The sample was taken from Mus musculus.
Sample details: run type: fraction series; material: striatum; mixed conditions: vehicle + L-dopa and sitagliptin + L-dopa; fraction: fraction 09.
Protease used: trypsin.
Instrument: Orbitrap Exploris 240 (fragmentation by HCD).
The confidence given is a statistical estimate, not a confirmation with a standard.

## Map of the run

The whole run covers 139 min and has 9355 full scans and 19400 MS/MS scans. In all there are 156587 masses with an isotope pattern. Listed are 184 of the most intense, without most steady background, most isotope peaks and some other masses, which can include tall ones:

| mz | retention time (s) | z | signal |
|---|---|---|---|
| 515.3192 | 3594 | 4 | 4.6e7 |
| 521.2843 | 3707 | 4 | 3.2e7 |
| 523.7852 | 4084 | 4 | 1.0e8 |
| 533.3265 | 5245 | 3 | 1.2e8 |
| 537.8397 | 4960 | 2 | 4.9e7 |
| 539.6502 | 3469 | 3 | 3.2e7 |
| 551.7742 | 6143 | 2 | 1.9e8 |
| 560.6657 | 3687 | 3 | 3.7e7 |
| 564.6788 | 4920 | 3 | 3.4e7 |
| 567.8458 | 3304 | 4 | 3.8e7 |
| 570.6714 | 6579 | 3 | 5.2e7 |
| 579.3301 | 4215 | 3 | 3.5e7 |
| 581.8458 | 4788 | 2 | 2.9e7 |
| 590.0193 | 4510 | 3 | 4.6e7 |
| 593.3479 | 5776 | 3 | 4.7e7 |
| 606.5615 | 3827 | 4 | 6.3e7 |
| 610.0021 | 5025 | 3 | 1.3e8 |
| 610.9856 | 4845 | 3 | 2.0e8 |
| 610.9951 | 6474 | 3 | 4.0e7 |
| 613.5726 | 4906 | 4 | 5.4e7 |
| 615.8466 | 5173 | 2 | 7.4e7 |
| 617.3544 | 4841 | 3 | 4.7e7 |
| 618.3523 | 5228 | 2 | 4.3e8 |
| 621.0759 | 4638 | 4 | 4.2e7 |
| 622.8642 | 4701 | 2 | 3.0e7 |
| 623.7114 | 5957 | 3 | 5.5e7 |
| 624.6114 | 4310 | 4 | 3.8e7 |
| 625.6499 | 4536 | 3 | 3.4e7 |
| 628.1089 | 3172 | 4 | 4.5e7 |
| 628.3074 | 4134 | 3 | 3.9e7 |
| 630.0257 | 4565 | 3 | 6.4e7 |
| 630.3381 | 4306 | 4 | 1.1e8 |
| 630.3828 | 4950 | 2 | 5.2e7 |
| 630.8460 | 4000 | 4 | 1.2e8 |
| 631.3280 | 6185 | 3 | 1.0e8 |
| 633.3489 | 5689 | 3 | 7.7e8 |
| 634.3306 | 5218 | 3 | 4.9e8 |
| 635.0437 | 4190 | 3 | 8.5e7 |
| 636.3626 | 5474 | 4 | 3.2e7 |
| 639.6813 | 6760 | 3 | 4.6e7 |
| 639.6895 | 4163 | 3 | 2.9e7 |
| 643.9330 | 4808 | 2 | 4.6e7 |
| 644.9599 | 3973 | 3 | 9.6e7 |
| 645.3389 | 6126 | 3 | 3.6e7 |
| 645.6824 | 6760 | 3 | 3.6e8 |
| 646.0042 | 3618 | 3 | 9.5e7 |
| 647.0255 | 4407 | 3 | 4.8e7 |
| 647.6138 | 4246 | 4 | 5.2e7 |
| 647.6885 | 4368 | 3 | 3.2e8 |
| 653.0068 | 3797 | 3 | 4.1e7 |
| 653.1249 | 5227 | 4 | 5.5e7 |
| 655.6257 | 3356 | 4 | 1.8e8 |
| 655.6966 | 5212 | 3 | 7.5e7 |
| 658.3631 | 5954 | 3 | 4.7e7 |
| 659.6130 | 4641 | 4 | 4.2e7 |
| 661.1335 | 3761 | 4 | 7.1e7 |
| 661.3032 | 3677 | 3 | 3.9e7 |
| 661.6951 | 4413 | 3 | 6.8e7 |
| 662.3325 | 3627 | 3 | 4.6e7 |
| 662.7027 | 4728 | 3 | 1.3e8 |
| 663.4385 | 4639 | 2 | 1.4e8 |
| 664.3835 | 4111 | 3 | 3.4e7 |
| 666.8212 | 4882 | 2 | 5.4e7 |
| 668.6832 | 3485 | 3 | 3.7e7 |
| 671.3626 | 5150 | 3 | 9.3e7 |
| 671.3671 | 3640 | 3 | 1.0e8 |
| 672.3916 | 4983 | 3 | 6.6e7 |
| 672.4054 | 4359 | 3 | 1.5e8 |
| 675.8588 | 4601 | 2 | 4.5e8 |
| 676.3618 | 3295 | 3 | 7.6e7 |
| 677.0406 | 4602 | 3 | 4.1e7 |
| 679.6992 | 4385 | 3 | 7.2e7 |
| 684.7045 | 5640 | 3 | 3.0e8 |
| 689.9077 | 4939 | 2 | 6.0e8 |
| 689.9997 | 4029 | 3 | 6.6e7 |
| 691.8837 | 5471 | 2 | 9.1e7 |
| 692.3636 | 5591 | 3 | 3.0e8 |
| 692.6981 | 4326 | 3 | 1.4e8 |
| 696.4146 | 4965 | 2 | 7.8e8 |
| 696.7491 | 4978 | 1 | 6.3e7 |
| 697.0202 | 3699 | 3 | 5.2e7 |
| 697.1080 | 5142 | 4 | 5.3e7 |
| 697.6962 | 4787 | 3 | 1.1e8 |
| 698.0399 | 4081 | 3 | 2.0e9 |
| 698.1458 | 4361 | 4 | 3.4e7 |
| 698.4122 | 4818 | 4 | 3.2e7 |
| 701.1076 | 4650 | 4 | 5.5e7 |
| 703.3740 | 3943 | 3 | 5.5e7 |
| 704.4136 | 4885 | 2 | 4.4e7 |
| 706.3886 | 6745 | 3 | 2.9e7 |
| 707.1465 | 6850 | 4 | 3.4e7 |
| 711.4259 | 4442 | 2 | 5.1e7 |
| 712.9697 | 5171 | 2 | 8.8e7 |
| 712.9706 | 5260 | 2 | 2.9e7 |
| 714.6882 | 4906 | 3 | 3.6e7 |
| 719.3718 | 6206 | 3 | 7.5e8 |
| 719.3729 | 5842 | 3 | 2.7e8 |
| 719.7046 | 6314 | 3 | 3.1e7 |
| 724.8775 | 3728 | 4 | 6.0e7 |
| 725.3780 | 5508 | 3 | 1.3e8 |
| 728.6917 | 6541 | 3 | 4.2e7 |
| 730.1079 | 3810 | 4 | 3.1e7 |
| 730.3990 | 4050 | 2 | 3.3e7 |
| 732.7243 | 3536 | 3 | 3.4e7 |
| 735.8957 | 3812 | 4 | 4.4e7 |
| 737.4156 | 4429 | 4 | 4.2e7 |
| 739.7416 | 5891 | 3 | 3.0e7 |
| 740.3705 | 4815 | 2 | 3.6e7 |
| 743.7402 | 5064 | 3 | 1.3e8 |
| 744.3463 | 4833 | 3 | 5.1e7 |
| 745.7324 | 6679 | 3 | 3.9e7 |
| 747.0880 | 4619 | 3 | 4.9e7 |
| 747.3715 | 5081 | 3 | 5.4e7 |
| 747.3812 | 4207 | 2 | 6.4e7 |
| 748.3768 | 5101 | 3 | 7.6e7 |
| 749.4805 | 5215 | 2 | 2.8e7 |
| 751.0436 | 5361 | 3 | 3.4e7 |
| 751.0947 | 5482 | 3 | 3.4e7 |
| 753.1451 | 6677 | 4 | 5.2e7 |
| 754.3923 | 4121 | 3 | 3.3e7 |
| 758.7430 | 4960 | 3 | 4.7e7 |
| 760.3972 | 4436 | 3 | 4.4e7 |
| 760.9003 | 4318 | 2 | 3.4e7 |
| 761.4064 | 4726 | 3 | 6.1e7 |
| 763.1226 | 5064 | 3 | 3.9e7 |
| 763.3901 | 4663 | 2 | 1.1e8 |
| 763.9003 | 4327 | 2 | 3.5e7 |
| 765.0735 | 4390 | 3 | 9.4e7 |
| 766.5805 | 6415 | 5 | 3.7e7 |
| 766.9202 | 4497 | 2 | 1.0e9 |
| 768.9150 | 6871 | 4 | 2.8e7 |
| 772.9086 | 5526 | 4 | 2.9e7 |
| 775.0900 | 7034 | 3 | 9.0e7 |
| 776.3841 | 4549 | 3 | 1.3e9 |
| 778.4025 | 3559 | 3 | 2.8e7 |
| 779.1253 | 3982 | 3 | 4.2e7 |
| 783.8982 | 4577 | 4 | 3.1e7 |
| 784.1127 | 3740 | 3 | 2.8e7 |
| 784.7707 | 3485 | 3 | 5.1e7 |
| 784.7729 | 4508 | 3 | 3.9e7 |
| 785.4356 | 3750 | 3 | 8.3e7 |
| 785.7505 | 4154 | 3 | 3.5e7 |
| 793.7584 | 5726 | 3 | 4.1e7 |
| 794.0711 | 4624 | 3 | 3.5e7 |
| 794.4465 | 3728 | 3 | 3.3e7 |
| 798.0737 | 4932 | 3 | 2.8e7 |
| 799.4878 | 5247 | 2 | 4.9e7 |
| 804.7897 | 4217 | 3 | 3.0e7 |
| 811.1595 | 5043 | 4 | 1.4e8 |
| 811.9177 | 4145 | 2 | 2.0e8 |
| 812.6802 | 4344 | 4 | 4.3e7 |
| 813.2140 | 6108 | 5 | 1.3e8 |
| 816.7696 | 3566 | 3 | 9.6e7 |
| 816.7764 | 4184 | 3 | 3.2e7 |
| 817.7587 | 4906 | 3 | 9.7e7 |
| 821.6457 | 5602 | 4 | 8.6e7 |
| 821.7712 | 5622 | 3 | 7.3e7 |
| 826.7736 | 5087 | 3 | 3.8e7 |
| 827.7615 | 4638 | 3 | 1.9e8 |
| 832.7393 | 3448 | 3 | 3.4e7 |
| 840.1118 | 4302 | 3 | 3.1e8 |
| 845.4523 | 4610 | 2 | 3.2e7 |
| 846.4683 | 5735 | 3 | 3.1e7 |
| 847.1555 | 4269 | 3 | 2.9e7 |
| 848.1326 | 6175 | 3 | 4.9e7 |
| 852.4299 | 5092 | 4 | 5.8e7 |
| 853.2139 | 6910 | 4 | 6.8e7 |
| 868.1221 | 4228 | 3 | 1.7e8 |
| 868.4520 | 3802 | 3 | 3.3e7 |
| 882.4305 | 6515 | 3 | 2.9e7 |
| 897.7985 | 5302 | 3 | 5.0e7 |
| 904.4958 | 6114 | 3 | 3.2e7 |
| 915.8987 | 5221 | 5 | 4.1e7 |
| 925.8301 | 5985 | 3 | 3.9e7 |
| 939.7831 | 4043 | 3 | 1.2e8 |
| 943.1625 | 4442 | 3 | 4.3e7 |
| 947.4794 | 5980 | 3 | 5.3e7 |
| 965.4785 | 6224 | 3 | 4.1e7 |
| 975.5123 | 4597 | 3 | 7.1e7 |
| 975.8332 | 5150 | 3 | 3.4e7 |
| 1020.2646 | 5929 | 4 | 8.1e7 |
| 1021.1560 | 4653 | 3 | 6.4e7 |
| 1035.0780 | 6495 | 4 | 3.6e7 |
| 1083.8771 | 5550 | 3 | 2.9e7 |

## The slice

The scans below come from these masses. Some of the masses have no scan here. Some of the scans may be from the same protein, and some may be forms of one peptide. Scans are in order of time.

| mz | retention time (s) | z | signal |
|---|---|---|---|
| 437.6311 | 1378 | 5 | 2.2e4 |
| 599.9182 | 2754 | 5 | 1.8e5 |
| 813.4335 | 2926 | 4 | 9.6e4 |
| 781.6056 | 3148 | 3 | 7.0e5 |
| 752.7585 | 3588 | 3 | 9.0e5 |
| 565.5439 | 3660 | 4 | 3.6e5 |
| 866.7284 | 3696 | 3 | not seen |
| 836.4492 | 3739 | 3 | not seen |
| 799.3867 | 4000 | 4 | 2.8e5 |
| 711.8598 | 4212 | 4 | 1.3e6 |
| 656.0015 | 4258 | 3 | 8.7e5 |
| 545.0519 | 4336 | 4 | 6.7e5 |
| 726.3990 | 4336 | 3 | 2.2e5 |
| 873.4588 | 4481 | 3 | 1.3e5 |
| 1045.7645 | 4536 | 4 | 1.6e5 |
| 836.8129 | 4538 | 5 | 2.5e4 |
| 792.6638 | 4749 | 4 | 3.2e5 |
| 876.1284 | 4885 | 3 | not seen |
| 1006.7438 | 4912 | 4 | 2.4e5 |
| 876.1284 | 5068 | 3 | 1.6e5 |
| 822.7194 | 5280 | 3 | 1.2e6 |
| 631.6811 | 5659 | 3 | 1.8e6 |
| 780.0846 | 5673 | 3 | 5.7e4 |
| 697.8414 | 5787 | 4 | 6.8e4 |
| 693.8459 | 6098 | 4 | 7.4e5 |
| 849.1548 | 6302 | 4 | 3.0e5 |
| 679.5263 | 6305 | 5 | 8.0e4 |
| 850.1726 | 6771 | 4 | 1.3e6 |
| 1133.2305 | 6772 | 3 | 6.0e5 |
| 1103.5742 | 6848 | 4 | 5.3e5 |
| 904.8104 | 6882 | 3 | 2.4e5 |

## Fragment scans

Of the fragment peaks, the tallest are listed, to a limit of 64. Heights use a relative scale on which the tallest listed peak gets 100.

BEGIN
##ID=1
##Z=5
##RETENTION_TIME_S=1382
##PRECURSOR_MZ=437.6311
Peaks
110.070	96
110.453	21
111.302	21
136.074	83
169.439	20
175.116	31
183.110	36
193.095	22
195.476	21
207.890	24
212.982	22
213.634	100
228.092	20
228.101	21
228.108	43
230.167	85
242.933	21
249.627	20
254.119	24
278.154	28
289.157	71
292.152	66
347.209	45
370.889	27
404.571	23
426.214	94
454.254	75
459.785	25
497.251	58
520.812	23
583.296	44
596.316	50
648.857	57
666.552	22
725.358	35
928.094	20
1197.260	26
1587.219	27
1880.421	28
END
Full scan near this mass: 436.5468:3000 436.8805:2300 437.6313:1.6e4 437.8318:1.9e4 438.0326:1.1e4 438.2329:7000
Peak labels: immonium H (110.070), y4 (426.214), cleaved tag (230.167), immonium Y (136.074), b2 (454.254), y3 (289.157), b3(2+) (292.152), y5 (497.251), b8(2+) (648.857), y6 (596.316), b5(3+) (347.209), b3 (583.296), y7 (725.358), y1 (175.116), b6(3+) (370.889)
Putative IDs:
1) (tmt)-SHEVK(tmt)AEGYEVAHGGR: high, 99%

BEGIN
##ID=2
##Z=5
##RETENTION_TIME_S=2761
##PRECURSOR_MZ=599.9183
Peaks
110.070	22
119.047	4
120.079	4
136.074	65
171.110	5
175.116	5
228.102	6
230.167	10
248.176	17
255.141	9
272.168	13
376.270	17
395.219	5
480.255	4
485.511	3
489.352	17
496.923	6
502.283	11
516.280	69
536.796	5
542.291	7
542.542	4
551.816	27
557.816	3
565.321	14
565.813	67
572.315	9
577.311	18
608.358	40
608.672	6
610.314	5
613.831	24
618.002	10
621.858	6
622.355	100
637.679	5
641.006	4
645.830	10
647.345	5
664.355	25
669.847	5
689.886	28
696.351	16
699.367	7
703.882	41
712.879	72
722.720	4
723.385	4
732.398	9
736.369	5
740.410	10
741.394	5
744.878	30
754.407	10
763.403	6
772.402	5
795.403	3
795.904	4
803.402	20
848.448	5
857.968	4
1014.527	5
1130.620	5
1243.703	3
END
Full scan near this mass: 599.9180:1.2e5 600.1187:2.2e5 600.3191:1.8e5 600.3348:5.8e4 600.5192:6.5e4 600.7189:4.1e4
Peak labels: b9(2+) (622.355), y13-CH4SO(2+) (712.879), b7(2+) (516.280), b8(2+) (565.813), immonium Y (136.074), b10(2+) (703.882), y13(2+) (744.878), y12-CH4SO(2+) (664.355), y11-CH4SO(2+) (613.831), immonium H (110.070), y7 (803.402), y5 (577.311), y12(2+) (696.351), y2 (272.168), y11(2+) (645.830), cleaved tag (230.167), b11(2+) (754.407), y2-NH3 (255.141), y13(3+) (496.923), y14-CH4SO(2+) (763.403), y1 (175.116), y9(2+) (536.796), b5-NH3 (772.402), b8 (1130.620), b5(2+) (395.219), y13-NH3(2+) (736.369), y10(2+) (610.314), b7-NH3 (1014.527), y14(2+) M+1 (795.904), y8(2+) (480.255), y14(2+) (795.403), b9 (1243.703)
Putative IDs:
1) (tmt)-STSQRIEVLYTPTAM(ox)IRPEPAHPR: high, 99%

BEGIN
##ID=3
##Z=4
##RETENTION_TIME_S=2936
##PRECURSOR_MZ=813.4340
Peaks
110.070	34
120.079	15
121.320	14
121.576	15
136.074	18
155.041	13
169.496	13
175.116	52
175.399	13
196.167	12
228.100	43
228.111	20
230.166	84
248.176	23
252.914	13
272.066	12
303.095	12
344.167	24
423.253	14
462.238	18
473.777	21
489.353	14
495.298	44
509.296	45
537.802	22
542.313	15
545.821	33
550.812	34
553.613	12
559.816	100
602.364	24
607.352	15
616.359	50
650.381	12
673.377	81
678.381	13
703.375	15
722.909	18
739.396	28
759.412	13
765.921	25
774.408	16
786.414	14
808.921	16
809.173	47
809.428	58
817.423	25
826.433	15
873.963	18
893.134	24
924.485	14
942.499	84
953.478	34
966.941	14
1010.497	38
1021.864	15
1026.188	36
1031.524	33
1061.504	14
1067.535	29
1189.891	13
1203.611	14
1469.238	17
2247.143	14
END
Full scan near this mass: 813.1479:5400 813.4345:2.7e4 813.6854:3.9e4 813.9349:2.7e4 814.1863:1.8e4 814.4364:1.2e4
Peak labels: b6(2+) (559.816), y8 (942.499), cleaved tag (230.166), b8(2+) (673.377), y13(2+) (809.428), y1 (175.116), b7(2+) (616.359), parent-NH3(4+) (809.173), b5(2+) (509.296), y16(2+) (1010.497), b22(3+) (1026.188), y15(2+) (953.478), b6-H2O(2+) (550.812), b10(2+) (817.423), y12(2+) (765.921), y2-NH3 (344.167), b4(2+) (473.777), y3 (462.238), parent-H2O(4+) (808.921), y6 (774.408), b7-H2O(2+) (607.352), b17(3+) (826.433), y5 (703.375), y20(2+) (1203.611), y8-H2O (924.485), b3(2+) (423.253), y9(2+) (650.381)
Putative IDs:
1) (tmt)-EK(tmt)ETATLNC(cam)QSSGSK(tmt)PAAQLTWR: high, 99%

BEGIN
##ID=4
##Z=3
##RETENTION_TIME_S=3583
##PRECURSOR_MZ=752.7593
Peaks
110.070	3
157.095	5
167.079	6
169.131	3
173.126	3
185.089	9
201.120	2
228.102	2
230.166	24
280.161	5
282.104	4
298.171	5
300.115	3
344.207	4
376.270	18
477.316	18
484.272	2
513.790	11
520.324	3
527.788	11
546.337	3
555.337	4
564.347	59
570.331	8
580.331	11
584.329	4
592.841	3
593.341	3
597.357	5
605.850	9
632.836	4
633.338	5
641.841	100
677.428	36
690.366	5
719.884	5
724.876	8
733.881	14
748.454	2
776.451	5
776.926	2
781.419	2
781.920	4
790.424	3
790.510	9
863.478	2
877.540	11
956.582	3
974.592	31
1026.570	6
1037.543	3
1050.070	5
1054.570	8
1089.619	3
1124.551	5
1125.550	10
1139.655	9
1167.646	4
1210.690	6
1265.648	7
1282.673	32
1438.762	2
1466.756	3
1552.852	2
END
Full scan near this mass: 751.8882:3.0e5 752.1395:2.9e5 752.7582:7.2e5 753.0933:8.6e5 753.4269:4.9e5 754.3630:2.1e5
Peak labels: b11(2+) (641.841), y3 (564.347), y4 (677.428), b11 (1282.673), y7 (974.592), cleaved tag (230.166), y2 (477.316), y1 (376.270), b13(2+) (733.881), y6 (877.540), b9(2+) (527.788), b4-NH3 (580.331), a10 (1139.655), y5 (790.510), internal PS (185.089), b13-H2O(2+) (724.876), b9 (1054.570), b11-NH3 (1265.648), a9 (1026.570), internal PS-H2O (167.079), internal PSL-H2O (280.161), internal PSL (298.171), b12(2+) (690.366), internal PS-CO (157.095), b6-NH3 (776.451), b11-H2O(2+) M+1 (633.338), b4 (597.357), b10(2+) (584.329), b14-H2O(2+) M+1 (781.920), internal DPS-H2O (282.104), b10 (1167.646), b2 (344.207), b11-H2O(2+) (632.836), internal DPS (300.115), y8 (1089.619), b14(2+) (790.424), y7-H2O (956.582), b9-NH3 (1037.543), y9-NH3(2+) (593.341), b13 (1466.756), internal SI-CO (173.126), y3-H2O (546.337), b8(2+) (484.272), b14-H2O(2+) (781.419), internal SI (201.120), a13 (1438.762), b7-NH3 (863.478)
Putative IDs:
1) (tmt)-GGPRPVSSSIDPSLLSTK(tmt): high, 99%

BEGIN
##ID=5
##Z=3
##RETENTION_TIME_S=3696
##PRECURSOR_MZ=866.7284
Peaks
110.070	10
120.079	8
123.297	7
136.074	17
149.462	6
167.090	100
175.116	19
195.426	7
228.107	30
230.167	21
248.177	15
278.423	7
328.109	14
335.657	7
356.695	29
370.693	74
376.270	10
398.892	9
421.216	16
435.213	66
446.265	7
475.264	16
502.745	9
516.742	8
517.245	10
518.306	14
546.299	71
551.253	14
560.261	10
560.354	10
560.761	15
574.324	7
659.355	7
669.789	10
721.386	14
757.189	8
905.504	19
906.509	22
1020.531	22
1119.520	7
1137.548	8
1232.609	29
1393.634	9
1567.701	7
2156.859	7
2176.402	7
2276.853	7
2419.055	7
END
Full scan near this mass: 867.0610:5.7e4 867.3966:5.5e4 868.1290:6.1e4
Peak labels: b5(2+) (370.693), b4 (546.299), b6(2+) (435.213), y11 (1232.609), y9 (1020.531), y8 M+1 (906.509), cleaved tag (230.167), y1 (175.116), y8 (905.504), immonium Y (136.074), b3 (475.264), b8-H2O(2+) (551.253), internal PDD (328.109), a4 (518.306), y6 (721.386), b8(2+) (560.261), b7(2+) M+1 (517.245), immonium H (110.070), b7(2+) (516.742), immonium F (120.079), y5 (574.324), y4 (446.265)
Putative IDs:
1) (tmt)-SGTAH(cam)EYSSC(cam)PDDAIFQSLAR: medium, 75%

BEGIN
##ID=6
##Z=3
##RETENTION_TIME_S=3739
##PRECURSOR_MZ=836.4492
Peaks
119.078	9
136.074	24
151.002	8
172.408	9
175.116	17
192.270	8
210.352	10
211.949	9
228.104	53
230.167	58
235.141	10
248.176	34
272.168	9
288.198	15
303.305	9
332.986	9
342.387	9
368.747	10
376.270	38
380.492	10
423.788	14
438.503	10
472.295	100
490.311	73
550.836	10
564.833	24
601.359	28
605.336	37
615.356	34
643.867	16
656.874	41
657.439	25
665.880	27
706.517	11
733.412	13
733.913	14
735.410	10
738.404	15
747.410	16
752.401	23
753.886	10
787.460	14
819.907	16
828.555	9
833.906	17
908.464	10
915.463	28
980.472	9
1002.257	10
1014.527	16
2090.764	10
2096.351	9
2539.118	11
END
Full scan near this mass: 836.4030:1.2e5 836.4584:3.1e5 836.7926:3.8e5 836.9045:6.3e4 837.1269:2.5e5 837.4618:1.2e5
Peak labels: b4(2+) (472.295), y2 (490.311), cleaved tag (230.167), b8-H2O(2+) (656.874), y1 (376.270), y3 (605.336), b7(2+) (615.356), y5 (915.463), b8(2+) (665.880), b6(2+) (564.833), immonium Y (136.074), y4 (752.401), b9(2+) (747.410), y6 (1014.527), b9-H2O(2+) (738.404), b3 (828.555)
Putative IDs:
1) (tmt)-K(tmt)IQDGQTTYVYFDNK(tmt): high, 99%

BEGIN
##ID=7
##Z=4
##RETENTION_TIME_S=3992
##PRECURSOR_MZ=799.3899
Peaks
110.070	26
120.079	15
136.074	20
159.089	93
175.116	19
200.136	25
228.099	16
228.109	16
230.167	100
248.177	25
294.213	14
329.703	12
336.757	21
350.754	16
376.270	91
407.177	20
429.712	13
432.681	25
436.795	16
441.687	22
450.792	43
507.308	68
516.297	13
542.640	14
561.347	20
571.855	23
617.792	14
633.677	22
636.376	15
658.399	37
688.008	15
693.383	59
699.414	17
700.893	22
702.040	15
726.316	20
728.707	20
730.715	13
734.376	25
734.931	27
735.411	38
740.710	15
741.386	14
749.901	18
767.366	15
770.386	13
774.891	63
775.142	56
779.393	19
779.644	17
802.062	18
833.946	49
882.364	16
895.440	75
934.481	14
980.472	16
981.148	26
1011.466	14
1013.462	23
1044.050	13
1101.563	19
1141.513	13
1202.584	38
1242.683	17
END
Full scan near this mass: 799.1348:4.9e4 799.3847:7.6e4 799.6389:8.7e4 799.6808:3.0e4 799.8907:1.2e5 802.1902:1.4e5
Peak labels: cleaved tag (230.167), immonium W (159.089), y12(2+) (833.946), immonium H (110.070), b7 (1013.462), b6-H2O(2+) (441.687), b5(2+) (407.177), b4 (726.316), immonium Y (136.074), y1 (175.116), y10(2+) (749.901), y8 (1242.683), b6-H2O (882.364), immonium F (120.079), y14(2+) (934.481), y10-NH3(2+) (741.386), b8 (1141.513)
Putative IDs:
1) (tmt)-DHEDSSLQWSNPAQQTLYFGEK(tmt)R: fairly high, 90%

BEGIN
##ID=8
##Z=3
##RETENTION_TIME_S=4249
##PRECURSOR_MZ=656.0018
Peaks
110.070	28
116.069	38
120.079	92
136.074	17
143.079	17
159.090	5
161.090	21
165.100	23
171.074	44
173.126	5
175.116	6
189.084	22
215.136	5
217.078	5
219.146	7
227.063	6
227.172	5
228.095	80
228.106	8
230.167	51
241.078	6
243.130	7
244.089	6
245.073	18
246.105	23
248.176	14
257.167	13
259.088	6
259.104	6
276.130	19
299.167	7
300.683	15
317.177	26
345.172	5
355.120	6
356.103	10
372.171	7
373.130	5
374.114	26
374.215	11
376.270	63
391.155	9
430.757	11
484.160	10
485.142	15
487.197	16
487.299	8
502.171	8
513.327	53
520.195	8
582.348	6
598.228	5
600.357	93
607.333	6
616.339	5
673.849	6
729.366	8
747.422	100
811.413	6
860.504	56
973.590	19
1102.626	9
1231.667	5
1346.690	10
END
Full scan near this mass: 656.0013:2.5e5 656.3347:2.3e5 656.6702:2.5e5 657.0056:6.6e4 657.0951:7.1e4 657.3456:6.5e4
Peak labels: y4 (747.422), y3 (600.357), immonium F (120.079), b3-H2O (228.095), y1 (376.270), y5 (860.504), y2 (513.327), cleaved tag (230.167), b2-H2O (171.074), immonium H (110.070), a4 (317.177), internal DEE (374.114), b3 (246.105), b2 (189.084), a2 (161.090), internal FQ (276.130), y6 (973.590), internal DE (245.073), internal DEEL (487.197), y3(2+) (300.683), y2(2+) (257.167), y5(2+) (430.757), y4(2+) (374.215), y9 (1346.690), internal DEE-H2O (356.103), internal FQD (391.155), y7 (1102.626), internal FQDE (520.195), y6(2+) (487.299), internal QDEE (502.171), y10-NH3(2+) (729.366), internal EL (243.130), internal EEL (372.171), internal EE-H2O (241.078), internal QD (244.089), internal QDE-H2O (355.120), internal EE (259.088), y8-H2O(2+) (607.333), y3-H2O (582.348), internal DE-H2O (227.063), y9(2+) (673.849), y11(2+) (811.413), b4 (345.172), internal DE-CO (217.078), y8(2+) (616.339), internal EL-CO (215.136), internal QDE (373.130), y8 (1231.667), internal LL (227.172)
Putative IDs:
1) STGVFQDEELLFSHK(tmt): high, 99%

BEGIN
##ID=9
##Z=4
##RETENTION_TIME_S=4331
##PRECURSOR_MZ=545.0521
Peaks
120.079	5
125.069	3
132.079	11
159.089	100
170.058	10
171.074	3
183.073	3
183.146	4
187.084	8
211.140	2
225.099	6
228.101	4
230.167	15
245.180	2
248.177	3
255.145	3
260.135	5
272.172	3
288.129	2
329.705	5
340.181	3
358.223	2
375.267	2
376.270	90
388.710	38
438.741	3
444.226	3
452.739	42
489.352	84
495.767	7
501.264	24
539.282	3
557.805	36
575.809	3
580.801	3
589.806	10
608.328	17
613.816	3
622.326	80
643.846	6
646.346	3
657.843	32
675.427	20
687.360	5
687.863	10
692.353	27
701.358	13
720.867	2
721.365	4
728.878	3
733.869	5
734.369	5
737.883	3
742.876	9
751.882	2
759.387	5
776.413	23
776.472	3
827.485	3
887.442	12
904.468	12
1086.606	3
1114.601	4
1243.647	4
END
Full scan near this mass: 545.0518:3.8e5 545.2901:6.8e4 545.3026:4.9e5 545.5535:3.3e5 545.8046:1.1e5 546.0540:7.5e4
Peak labels: immonium W (159.089), y1 (376.270), y2 (489.352), b8(2+) (622.326), b5(2+) (452.739), b4(2+) (388.710), b7(2+) (557.805), b9(2+) (657.843), b10-H2O(2+) (692.353), b6(2+) (501.264), b4 (776.413), y3 (675.427), cleaved tag (230.167), b10(2+) (701.358), b5 (904.468), b5-NH3 (887.442), b11-H2O(2+) (742.876), b4-NH3 (759.387), internal TW-CO (260.135), y3-NH3(2+) (329.705), immonium F (120.079), b7 (1114.601), b8 (1243.647), internal PL-CO (183.146), y4 (776.472), b8-NH3(2+) (613.816), internal PLE (340.181), a7 (1086.606), b5-NH3(2+) (444.226), b11(2+) (751.882), internal PL (211.140), y2(2+) (245.180), b1 (358.223), internal TW (288.129)
Putative IDs:
1) (tmt)-QRFDQPLEASTWLK(tmt): high, 99%

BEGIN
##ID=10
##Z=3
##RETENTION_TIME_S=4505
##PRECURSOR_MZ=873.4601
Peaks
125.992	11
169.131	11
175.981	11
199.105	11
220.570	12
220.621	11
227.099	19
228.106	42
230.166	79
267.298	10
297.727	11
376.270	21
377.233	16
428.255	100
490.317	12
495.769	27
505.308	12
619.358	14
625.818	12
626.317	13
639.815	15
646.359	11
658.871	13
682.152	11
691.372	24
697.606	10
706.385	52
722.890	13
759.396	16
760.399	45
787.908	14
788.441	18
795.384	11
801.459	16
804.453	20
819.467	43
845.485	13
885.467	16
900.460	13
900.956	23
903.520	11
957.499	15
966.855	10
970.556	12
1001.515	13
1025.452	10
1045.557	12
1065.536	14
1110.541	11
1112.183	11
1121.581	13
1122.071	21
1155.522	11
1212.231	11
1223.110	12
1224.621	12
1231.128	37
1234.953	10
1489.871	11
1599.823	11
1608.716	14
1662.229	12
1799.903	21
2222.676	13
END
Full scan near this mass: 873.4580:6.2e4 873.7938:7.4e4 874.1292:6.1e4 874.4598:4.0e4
Peak labels: cleaved tag (230.166), b4 (706.385), b5 (819.467), y4 (691.372), y13(2+) M+1 (900.956), y13 (1799.903), y1 (376.270), y5 (804.453), b1 (377.233), b5-H2O (801.459), b3 (619.358), y17(2+) (1121.581), y10(2+) (722.890), y13(2+) (900.460), b2 (490.317), y2 (505.308), b7 (1045.557), y6 (903.520)
Putative IDs:
1) (tmt)-FLESLPEEEQQRVLGEEK(tmt): high, 99%

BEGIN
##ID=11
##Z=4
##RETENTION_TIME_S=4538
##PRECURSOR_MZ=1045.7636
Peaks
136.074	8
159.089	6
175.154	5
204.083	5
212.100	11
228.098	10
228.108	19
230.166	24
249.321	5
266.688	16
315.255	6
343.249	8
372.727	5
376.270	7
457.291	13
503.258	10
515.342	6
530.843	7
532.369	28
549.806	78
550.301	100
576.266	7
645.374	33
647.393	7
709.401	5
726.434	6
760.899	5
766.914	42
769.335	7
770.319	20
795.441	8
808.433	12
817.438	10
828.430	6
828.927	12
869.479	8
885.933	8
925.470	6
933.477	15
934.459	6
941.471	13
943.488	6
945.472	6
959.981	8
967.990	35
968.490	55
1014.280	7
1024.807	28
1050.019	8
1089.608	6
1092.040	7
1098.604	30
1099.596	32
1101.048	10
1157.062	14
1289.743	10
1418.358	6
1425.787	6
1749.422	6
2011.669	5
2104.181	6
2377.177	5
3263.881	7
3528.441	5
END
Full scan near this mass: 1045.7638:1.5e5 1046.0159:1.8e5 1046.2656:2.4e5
Peak labels: y8(2+) (550.301), b12(2+) M+1 (968.490), b9(2+) (766.914), b12(2+) (967.990), b7(2+) (645.374), y8 (1099.596), y2 (532.369), cleaved tag (230.166), y2(2+) (266.688), b15(2+) (1157.062), b2 (457.291), b10-H2O(2+) (808.433), internal NP (212.100), b10(2+) (817.438), b7 (1289.743), b1 (343.249), immonium Y (136.074), y15(2+) (885.933), y3 (647.393), b5(2+) (530.843), y16(2+) (934.459), y2-NH3 (515.342), y4-H2O (726.434), a1 (315.255), immonium W (159.089), b8(2+) (709.401), y4(2+) (372.727)
Putative IDs:
1) (tmt)-LNVFK(tmt)NDQDTWDYTNPNLSGQGDPGSNPN(deam)K(tmt)R: high, 98%

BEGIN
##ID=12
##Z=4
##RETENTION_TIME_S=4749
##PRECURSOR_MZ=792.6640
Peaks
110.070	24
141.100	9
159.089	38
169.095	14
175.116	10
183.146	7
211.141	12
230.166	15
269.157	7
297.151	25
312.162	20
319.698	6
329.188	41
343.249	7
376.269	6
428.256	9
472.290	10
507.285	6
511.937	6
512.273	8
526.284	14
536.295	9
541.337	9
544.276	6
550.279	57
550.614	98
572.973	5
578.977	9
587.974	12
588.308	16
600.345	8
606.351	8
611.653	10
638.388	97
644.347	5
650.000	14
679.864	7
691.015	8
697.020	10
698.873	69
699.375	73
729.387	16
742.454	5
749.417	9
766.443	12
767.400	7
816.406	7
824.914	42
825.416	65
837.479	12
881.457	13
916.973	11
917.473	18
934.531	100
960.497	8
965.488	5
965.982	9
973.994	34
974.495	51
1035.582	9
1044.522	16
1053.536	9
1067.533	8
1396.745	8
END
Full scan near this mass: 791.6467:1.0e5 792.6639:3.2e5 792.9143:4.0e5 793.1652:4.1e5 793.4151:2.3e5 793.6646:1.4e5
Peak labels: y9 (934.531), b12(3+) M+1 (550.614), y6 (638.388), b10(2+) M+1 (699.375), b10(2+) (698.873), b12(2+) M+1 (825.416), b12(3+) (550.279), b15(2+) M+1 (974.495), b12(2+) (824.914), y3 (329.188), immonium W (159.089), b15(2+) (973.994), internal PAQ (297.151), immonium H (110.070), y3-NH3 (312.162), b14(2+) M+1 (917.473), b13(3+) M+1 (588.308), b4 (729.387), cleaved tag (230.166), internal PA (169.095), b13(2+) (881.457), internal PI (211.141), y7 (766.443), y8 (837.479), b13(3+) (587.974), b14(2+) (916.973), b14(3+) (611.653), b2 (472.290), y1 (175.116), y10 (1035.582), b7(2+) (536.295), y4 (428.256), y5 (541.337), y7-NH3 (749.417), b15-NH3(2+) M+1 (965.982), internal PA-CO (141.100), b11(3+) M+1 (512.273), b3 (600.345), b10 (1396.745), internal PAQPLV (606.351), b1 (343.249), internal PI-CO (183.146), b11(2+) (767.400), b12-NH3(2+) (816.406), y6(2+) (319.698), b11(3+) (511.937), internal PAQPL (507.285), b15-NH3(2+) (965.488)
Putative IDs:
1) (tmt)-LEQEVSRPIDHDLANWTPAQPLVPGR: high, 99%

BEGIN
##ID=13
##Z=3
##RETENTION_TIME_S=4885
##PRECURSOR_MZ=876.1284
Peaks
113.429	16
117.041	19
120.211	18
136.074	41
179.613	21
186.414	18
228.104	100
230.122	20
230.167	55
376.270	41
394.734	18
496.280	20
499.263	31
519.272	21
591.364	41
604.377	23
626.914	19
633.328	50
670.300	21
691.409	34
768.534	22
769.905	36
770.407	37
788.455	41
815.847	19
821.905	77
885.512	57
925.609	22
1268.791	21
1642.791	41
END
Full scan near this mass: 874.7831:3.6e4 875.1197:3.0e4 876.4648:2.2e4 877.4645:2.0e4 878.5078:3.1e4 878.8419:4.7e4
Peak labels: b13(2+) (821.905), y6 (885.512), cleaved tag (230.167), b10(2+) (633.328), b13 (1642.791), y5 (788.455), y1 (376.270), immonium Y (136.074), y4 (691.409), b3 (499.263), y3 (604.377), b8(2+) (519.272), y5(2+) (394.734)
Putative IDs:
1) (tmt)-GPN(deam)GRDPLLDVYDVPPSVEK(tmt): fairly high, 85%

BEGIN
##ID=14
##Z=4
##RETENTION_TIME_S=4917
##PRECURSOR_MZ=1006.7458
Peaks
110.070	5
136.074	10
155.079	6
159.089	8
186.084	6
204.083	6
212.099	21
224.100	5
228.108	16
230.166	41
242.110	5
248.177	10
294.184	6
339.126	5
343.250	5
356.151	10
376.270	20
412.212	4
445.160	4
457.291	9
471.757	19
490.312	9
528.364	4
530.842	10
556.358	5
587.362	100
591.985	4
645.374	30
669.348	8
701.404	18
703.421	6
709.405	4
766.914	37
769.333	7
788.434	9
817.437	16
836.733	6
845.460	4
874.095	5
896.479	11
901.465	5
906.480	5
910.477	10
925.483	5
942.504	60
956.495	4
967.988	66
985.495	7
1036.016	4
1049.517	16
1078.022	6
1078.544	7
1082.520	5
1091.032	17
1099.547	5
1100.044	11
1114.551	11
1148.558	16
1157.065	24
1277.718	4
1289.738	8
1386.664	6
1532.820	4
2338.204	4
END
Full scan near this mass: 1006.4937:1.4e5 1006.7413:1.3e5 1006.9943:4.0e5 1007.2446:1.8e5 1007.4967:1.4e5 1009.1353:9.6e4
Peak labels: y3 (587.362), b12(2+) (967.988), y7 (942.504), cleaved tag (230.166), b9(2+) (766.914), b7(2+) (645.374), b15(2+) (1157.065), internal NP (212.099), y1 (376.270), y7(2+) (471.757), y4 (701.404), b14-H2O(2+) (1091.032), b10(2+) (817.437), b15-NH3(2+) (1148.558), b13(2+) (1049.517), y9 (1114.551), b14(2+) (1100.044), internal PGSN (356.151), b5(2+) (530.842), immonium Y (136.074), b11(2+) (910.477), y5 (788.434), b2 (457.291), y2 (490.312), b7 (1289.738), immonium W (159.089), y12 (1386.664), b4 (703.421), internal PG (155.079), internal GQ (186.084), y3(2+) (294.184), internal PGS-H2O (224.100), b1 (343.250), b11-H2O(2+) (901.465), internal PGS (242.110), y7-NH3 (925.483), b3 (556.358), a3 (528.364), b9 (1532.820), b8(2+) (709.405), y6 (845.460), internal PNLS (412.212)
Putative IDs:
1) (tmt)-LNVFK(tmt)NDQDTWDYTNPNLSGQGDPGSNPNK(tmt) selected as M+1: fairly high, 95%

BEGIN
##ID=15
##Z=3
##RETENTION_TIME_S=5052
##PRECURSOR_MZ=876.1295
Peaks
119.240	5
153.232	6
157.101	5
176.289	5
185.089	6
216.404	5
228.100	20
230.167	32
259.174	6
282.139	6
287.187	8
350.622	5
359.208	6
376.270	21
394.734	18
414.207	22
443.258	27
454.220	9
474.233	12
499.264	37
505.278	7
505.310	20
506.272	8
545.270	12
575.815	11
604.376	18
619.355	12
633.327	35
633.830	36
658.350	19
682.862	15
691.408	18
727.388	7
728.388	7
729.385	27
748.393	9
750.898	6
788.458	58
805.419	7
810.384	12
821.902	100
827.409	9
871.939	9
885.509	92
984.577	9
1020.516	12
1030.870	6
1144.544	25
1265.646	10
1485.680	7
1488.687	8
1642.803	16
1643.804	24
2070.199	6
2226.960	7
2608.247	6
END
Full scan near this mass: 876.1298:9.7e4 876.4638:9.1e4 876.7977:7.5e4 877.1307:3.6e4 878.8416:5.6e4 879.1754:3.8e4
Same precursor as scan 13, but 3 min later. Recurring here: scan 13's b13, b13(2+), y1, y3, y4, y5, y5(2+) and y6.
Peak labels: b13(2+) (821.902), y6 (885.509), y5 (788.458), b3 (499.264), b10(2+) M+1 (633.830), b10(2+) (633.327), cleaved tag (230.167), y6(2+) (443.258), b13 M+1 (1643.804), b6(2+) (414.207), y1 (376.270), y2 (505.310), y5(2+) (394.734), y4 (691.408), y3 (604.376), b13 (1642.803), b11(2+) (682.862), b8-NH3 (1020.516), b6-NH3 (810.384), b9(2+) (575.815), b10 (1265.646), b6 (827.409), b7-NH3(2+) (454.220), y7 (984.577), b1 (287.187), internal PPS (282.139), internal PS (185.089)
Putative IDs:
1) (tmt)-GPN(deam)GRDPLLDVYDVPPSVEK(tmt): high, 98%

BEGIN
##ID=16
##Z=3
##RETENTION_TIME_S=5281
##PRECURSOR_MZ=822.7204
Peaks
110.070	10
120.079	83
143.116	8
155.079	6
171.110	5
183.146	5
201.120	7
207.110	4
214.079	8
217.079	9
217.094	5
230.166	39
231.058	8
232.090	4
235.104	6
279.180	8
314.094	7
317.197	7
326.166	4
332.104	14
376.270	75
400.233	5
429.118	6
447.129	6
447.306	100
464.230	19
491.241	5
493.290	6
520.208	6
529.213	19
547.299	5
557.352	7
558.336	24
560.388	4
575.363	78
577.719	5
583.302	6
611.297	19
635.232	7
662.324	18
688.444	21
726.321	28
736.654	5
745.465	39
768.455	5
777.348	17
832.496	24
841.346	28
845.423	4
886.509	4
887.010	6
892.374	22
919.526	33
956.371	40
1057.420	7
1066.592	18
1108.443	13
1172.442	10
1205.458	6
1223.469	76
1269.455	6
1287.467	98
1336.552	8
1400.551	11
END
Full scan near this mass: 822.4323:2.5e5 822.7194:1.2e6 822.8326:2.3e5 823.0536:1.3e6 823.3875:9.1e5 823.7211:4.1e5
Peak labels: y2 (447.306), b9 (1287.467), immonium F (120.079), y3 (575.363), b9-CH4SO (1223.469), y1 (376.270), b6 (956.371), cleaved tag (230.166), y5 (745.465), y7 (919.526), b4 (726.321), b5 (841.346), y6 (832.496), y3-NH3 (558.336), b6-CH4SO (892.374), y4 (688.444), b2 (464.230), b3 (611.297), b4-CH4SO (662.324), y8 (1066.592), b5-CH4SO (777.348), internal DDT (332.104), b8-CH4SO (1108.443), b10 (1400.551), b8 (1172.442), internal DT (217.079), internal DD (231.058), b10-CH4SO (1336.552), internal GL-CO (143.116), internal SSG-H2O (214.079), internal DDT-H2O (314.094), b7 (1057.420), b1 (317.197), y3-H2O (557.352), internal DDDT (447.129), b9-H2O (1269.455), a3 (583.302), internal FS (235.104), internal GL (171.110), internal FS-H2O (217.094), b2-CH4SO (400.233), b3-CH4SO (547.299), internal FS-CO (207.110), internal SSG (232.090)
Putative IDs:
1) (tmt)-SM(ox)FDDDTDDIFSSGLQAK(tmt): high, 99%

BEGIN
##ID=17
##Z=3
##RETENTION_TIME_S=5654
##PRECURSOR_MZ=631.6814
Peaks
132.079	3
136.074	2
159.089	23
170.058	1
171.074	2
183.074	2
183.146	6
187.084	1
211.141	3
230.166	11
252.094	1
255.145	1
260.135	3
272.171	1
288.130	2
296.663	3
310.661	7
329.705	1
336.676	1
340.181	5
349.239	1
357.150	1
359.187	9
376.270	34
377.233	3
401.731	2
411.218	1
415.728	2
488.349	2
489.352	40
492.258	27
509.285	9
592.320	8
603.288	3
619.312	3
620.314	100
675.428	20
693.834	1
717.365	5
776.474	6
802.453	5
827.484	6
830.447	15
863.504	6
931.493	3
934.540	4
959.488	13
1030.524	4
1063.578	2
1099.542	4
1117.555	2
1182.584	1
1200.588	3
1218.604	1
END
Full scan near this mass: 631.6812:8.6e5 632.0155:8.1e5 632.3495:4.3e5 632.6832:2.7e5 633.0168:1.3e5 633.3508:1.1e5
Compared with scan 9, this peptide measures about 284.16 Da lighter. The peaks in common include scan 9's y1, y2, y3 and y4. Moved by the same mass: that scan's b4 to 492.258 (b2 here), b5 to 620.314 (b3 here), b7 to 830.447 (b5 here), b8 to 959.488 (b6 here).
Peak labels: b3 (620.314), y2 (489.352), y1 (376.270), b2 (492.258), immonium W (159.089), y3 (675.428), b5 (830.447), b6 (959.488), cleaved tag (230.166), a3 (592.320), y4 (776.474), y5 (863.504), internal PL-CO (183.146), a5 (802.453), internal PLE (340.181), b4 (717.365), b7 (1030.524), y6 (934.540), b8-H2O (1099.542), b3-NH3 (603.288), internal TW-CO (260.135), b1 (377.233), a6 (931.493), b9-H2O (1200.588), internal PL (211.141), b8 (1117.555), internal TW (288.130), y7 (1063.578), b9 (1218.604), y3-NH3(2+) (329.705), internal PLEA (411.218), a1 (349.239)
Putative IDs:
1) (tmt)-FDQPLEASTWLK(tmt): high, 99%

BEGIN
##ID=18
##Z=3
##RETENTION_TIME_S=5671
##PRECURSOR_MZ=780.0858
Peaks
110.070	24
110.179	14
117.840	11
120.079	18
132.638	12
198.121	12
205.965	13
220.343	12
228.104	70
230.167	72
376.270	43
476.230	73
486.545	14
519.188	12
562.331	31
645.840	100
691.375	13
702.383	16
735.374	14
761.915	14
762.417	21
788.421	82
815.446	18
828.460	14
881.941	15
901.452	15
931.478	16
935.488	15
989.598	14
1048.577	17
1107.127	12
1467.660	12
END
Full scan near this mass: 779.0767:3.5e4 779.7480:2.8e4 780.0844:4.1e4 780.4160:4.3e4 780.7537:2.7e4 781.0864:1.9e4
Peak labels: b7(2+) (645.840), y5 (788.421), b2 (476.230), cleaved tag (230.167), y1 (376.270), y3 (562.331), b10-H2O(2+) (815.446), immonium F (120.079), y7 (1048.577), b8(2+) (702.383), y6 (935.488), y4 (691.375)
Putative IDs:
1) (tmt)-MN(deam)GK(tmt)VWDLFPEADK(tmt): high, 98%

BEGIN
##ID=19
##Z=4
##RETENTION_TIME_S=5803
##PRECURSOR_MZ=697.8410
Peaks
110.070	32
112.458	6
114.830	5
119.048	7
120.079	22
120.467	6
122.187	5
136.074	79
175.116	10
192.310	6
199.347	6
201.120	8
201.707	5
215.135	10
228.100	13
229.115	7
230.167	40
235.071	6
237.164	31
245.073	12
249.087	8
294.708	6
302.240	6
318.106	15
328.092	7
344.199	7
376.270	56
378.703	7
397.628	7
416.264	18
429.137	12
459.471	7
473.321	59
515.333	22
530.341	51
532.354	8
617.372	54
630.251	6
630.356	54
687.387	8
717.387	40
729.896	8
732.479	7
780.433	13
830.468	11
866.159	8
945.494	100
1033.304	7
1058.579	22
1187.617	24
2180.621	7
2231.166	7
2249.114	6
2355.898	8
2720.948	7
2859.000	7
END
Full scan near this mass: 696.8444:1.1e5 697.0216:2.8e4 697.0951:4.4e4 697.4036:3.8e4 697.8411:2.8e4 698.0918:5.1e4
Peak labels: b7 (945.494), immonium Y (136.074), y2 (473.321), y1 (376.270), b4 (630.356), y4 (617.372), y3 (530.341), cleaved tag (230.167), b5 (717.387), y2(2+) (237.164), b9 (1187.617), b3 (515.333), b8 (1058.579), b2 (416.264), y5 (780.433), internal ED (245.073), b6 (830.468), internal TI (215.135), internal SL (201.120), internal M(ox)T (249.087), internal LD (229.115), internal SM(ox) (235.071)
Putative IDs:
1) (tmt)-SVVDSLDIESM(ox)TIEDEYSGPK(tmt): high, 99%

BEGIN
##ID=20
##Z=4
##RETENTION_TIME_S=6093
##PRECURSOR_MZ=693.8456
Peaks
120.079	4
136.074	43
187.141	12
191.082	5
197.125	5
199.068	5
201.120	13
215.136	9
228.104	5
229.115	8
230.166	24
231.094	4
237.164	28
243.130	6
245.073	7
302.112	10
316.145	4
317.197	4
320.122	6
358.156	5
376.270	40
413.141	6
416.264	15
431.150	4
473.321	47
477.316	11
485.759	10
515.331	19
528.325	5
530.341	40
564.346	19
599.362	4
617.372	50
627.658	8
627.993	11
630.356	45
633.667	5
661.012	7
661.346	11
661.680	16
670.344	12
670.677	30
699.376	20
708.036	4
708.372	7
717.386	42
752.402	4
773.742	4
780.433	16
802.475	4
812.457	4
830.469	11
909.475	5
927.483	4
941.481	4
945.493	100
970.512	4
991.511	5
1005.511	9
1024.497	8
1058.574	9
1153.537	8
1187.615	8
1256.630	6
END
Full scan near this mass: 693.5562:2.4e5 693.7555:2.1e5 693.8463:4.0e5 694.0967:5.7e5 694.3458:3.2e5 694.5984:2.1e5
Relative to scan 19, the neutral mass is about 15.98 Da lighter. The peaks in common include that scan's b8, b9, y1, y2, y2(2+), y3, y4 and y5.
Peak labels: b7 (945.493), y4 (617.372), y2 (473.321), b4 (630.356), immonium Y (136.074), b5 (717.386), y3 (530.341), y1 (376.270), y2(2+) (237.164), cleaved tag (230.166), b5-H2O (699.376), b3 (515.331), y5 (780.433), b2 (416.264), internal SL (201.120), internal TI-CO (187.141), b6 (830.469), internal SMT-H2O (302.112), b8 (1058.574), internal TI (215.136), b9 (1187.615), internal LD (229.115), y8 (1153.537), y7 (1024.497), internal ED (245.073), b10-H2O (1256.630), internal IE (243.130), internal SMT (320.122), internal DIE (358.156), y6 (909.475), internal TI-H2O (197.125), internal DSL (316.145), b1 (317.197), a6 (802.475), y4-H2O (599.362), b6-H2O (812.457), b7-H2O (927.483)
Putative IDs:
1) (tmt)-SVVDSLDIESMTIEDEYSGPK(tmt): high, 99%

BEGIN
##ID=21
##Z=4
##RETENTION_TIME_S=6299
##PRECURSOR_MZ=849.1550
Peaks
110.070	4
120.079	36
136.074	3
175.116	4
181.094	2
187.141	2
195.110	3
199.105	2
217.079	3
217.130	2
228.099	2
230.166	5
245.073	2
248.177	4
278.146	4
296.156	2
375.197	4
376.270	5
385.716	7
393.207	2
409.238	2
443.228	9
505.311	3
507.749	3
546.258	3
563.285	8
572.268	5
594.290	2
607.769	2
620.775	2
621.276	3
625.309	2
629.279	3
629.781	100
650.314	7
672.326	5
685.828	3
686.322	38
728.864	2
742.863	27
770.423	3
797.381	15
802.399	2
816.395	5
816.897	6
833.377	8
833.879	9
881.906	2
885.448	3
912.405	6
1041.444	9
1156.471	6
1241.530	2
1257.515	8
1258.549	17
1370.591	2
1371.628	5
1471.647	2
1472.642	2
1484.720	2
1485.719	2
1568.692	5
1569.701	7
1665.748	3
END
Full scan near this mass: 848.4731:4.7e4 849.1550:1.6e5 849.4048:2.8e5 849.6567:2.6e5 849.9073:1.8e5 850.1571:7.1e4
Peak labels: b9(2+) (629.781), b10(2+) (686.322), immonium F (120.079), b11(2+) (742.863), b9 (1258.549), y7 (797.381), y15(2+) M+1 (833.879), b6(2+) (443.228), y9 (1041.444), y5 (563.285), y11 (1257.515), y15(2+) (833.377), y6 (650.314), y14 M+1 (1569.701), b5(2+) (385.716), b12(2+) M+1 (816.897), y10 (1156.471), y8 (912.405), b12(2+) (816.395), y14 (1568.692), b10 (1371.628), cleaved tag (230.166), b8(2+) (572.268), y1 (175.116), internal PPT-H2O (278.146), b5 (770.423), y5-NH3 (546.258), internal PP (195.110), b6 (885.448), y15 (1665.748), b7(2+) (507.749), b9-H2O(2+) M+1 (621.276), internal TD (217.079), b11 M+1 (1485.719), y12 (1370.591), y13 M+1 (1472.642), internal PPPT (393.207), internal PPT (296.156), internal TP-H2O (181.094), internal TP (199.105), b11 (1484.720), b9-H2O(2+) (620.775), internal DE (245.073), b9-NH3 (1241.530), y16(2+) (881.906), internal PPTLTD (625.309), internal PPTL (409.238), y13 (1471.647)
Putative IDs:
1) (tmt)-RTPADDEEDILFPPPTLTDEDFSPFGSR: high, 99%

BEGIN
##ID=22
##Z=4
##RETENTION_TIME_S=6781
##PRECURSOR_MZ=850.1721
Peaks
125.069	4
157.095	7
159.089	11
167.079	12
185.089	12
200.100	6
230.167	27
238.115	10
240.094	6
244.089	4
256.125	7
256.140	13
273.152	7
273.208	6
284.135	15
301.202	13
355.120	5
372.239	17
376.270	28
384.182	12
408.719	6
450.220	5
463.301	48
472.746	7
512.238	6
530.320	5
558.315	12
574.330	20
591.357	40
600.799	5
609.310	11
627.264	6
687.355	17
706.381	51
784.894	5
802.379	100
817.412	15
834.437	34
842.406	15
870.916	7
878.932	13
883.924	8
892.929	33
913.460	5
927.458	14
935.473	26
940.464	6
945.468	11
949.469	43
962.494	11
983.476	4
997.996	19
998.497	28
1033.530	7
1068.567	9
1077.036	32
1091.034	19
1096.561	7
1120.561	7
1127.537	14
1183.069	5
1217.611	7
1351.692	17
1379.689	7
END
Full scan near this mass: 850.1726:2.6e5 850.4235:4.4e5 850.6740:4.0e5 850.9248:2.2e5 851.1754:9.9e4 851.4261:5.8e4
Peak labels: b5 (802.379), y4 (706.381), y2 (463.301), b14(2+) (949.469), y3 (591.357), y5 (834.437), b13(2+) (892.929), b7 (998.497), y1 (376.270), cleaved tag (230.167), y3-NH3 (574.330), b16(2+) (1091.034), b15(2+) (997.996), b4 (687.355), b2 (372.239), b12(2+) (842.406), internal PW (284.135), y5-NH3 (817.412), b8 (1127.537), b1 (301.202), internal PW-CO (256.140), b3 (558.315), internal PS (185.089), internal PSAQ (384.182), internal PS-H2O (167.079), immonium W (159.089), y6-NH3 (945.468), y9(2+) (609.310), y6 (962.494), internal PSA-H2O (238.115), b13-H2O(2+) (883.924), y8 (1120.561), y6-H2O(2+) (472.746), y9 (1217.611), internal PS-CO (157.095), y7 (1033.530), internal PSA (256.125), y5-H2O(2+) (408.719), internal PSAQQD (627.264), internal PVEW (512.238), internal AQ (200.100), b14-H2O(2+) (940.464), a1 (273.208), b18(2+) (1183.069), a3 (530.320), b11(2+) (784.894), y9-NH3(2+) (600.799), internal QD (244.089)
Putative IDs:
1) (tmt)-AAWEDPVEWVRDTLPWPSAQQDQSK(tmt): high, 99%

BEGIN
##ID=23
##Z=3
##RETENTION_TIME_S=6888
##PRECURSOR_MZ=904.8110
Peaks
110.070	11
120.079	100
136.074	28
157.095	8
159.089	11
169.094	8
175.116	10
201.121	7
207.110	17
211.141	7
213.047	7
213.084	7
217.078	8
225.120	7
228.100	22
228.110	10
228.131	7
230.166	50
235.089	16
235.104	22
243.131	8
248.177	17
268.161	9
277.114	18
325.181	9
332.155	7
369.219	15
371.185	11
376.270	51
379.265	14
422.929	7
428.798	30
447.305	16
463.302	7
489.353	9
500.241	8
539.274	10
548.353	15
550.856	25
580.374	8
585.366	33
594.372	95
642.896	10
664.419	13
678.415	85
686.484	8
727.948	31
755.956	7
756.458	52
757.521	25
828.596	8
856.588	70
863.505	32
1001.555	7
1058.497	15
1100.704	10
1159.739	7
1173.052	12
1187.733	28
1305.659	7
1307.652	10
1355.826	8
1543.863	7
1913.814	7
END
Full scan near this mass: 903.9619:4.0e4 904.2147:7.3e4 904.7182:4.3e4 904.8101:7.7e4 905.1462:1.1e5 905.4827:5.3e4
Peak labels: immonium F (120.079), b7(2+) (594.372), b9(2+) (678.415), b4 (856.588), b11(2+) (756.458), cleaved tag (230.166), b7-H2O(2+) (585.366), b13(2+) (863.505), b10(2+) (727.948), b4(2+) (428.798), b7 (1187.733), b6(2+) (550.856), b3 (757.521), internal FS (235.104), internal FE (277.114), internal FS-CO (207.110), y2 (235.089), b3(2+) (379.265), internal VGVD (371.185), b8(2+) (642.896), b6 (1100.704), internal PAVGVD (539.274), internal PAVG (325.181), internal AVP (268.161), internal VG (157.095), internal PFSPA (500.241), a4 (828.596), b2 (686.484), internal PA (169.094), b9 (1355.826), internal EL (243.131), y2-H2O (217.078), b15(2+) (1001.555), internal AVG (228.131), internal EL-H2O (225.120), internal PFS (332.155), a7 (1159.739)
Putative IDs:
1) (tmt)-K(tmt)VAVPFSPAVGVDFELESFSE: high, 99%

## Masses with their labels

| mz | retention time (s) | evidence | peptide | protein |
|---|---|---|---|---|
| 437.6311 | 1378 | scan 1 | (tmt)-SHEVK(tmt)AEGYEVAHGGR | Ppp5c |
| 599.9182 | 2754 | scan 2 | (tmt)-STSQRIEVLYTPTAM(ox)IRPEPAHPR | Cadm3 |
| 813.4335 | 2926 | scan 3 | (tmt)-EK(tmt)ETATLNC(cam)QSSGSK(tmt)PAAQLTWR | Cadm3 |
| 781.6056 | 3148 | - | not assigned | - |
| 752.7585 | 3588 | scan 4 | (tmt)-GGPRPVSSSIDPSLLSTK(tmt) | Nav1 |
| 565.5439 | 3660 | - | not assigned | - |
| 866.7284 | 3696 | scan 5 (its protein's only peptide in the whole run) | (tmt)-SGTAH(cam)EYSSC(cam)PDDAIFQSLAR (uncertain) | Cpe, if the peptide is right (rests on one peptide) |
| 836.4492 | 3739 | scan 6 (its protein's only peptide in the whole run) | (tmt)-K(tmt)IQDGQTTYVYFDNK(tmt) | Jam3 (rests on one peptide) |
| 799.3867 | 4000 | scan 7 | (tmt)-DHEDSSLQWSNPAQQTLYFGEK(tmt)R | Cadm3 |
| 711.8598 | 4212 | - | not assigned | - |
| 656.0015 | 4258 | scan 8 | STGVFQDEELLFSHK(tmt) | Washc2 |
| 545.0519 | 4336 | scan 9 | (tmt)-QRFDQPLEASTWLK(tmt) | Dap3 |
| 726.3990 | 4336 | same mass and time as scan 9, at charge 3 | (tmt)-QRFDQPLEASTWLK(tmt) | Dap3 |
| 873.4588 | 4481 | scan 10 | (tmt)-FLESLPEEEQQRVLGEEK(tmt) | Ubtf |
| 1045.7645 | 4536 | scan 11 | (tmt)-LNVFK(tmt)NDQDTWDYTNPNLSGQGDPGSNPN(deam)K(tmt)R | Hnrnpl |
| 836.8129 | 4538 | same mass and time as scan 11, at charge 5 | (tmt)-LNVFK(tmt)NDQDTWDYTNPNLSGQGDPGSNPN(deam)K(tmt)R | Hnrnpl |
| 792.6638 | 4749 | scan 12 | (tmt)-LEQEVSRPIDHDLANWTPAQPLVPGR | Bcar1 |
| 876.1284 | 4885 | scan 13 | (tmt)-GPN(deam)GRDPLLDVYDVPPSVEK(tmt) | Bcar1 |
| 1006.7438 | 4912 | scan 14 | (tmt)-LNVFK(tmt)NDQDTWDYTNPNLSGQGDPGSNPNK(tmt) selected as M+1 | Hnrnpl |
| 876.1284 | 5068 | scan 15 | (tmt)-GPN(deam)GRDPLLDVYDVPPSVEK(tmt) | Bcar1 |
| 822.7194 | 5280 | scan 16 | (tmt)-SM(ox)FDDDTDDIFSSGLQAK(tmt) | Washc2 |
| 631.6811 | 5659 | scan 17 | (tmt)-FDQPLEASTWLK(tmt) | Dap3 |
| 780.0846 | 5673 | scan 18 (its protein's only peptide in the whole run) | (tmt)-MN(deam)GK(tmt)VWDLFPEADK(tmt) | Eif3c (rests on one peptide) |
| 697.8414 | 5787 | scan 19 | (tmt)-SVVDSLDIESM(ox)TIEDEYSGPK(tmt) | Ppp5c |
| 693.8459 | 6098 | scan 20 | (tmt)-SVVDSLDIESMTIEDEYSGPK(tmt) | Ppp5c |
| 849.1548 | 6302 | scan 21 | (tmt)-RTPADDEEDILFPPPTLTDEDFSPFGSR | Washc2 |
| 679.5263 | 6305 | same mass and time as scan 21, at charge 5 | (tmt)-RTPADDEEDILFPPPTLTDEDFSPFGSR | Washc2 |
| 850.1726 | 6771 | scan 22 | (tmt)-AAWEDPVEWVRDTLPWPSAQQDQSK(tmt) | Nav1 |
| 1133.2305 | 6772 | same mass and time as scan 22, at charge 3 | (tmt)-AAWEDPVEWVRDTLPWPSAQQDQSK(tmt) | Nav1 |
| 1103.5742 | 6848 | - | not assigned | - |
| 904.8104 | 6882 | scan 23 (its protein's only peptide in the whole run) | (tmt)-K(tmt)VAVPFSPAVGVDFELESFSE | Cpe (rests on one peptide) |

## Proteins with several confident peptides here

- Scans 1, 19 and 20: 2 peptides of Serine/threonine-protein phosphatase 5 (Ppp5c, Q60676). These scans cover residues 160-180 and 426-441 of its 499 residues.
- Scans 2, 3 and 7: 3 peptides of Cell adhesion molecule 3 (Cadm3, Q99N28). These scans cover residues 52-74, 142-164 and 220-243 of its 396 residues.
- Scans 4 and 22: 2 peptides of Neuron navigator 1 (Nav1, Q8CH77). These scans cover residues 691-708 and 1784-1808 of its 1875 residues.
- Scans 8, 16 and 21: 3 peptides of WASH complex subunit 2 (Washc2, Q6PGL7). These scans cover residues 321-348, 832-846 and 1282-1299 of its 1334 residues.
- Scans 9 and 17: 2 peptides of Small ribosomal subunit protein mS29 (Dap3, Q9ER88). These scans cover residues 169-182 of its 391 residues.
- Scans 11 and 14: 2 peptides of Heterogeneous nuclear ribonucleoprotein L (Hnrnpl, Q8R081). These scans cover residues 270-300 of its 586 residues.
- Scans 12, 13 and 15: 2 peptides of Breast cancer anti-estrogen resistance protein 1 (Bcar1, Q61140). These scans cover residues 280-299 and 711-736 of its 874 residues.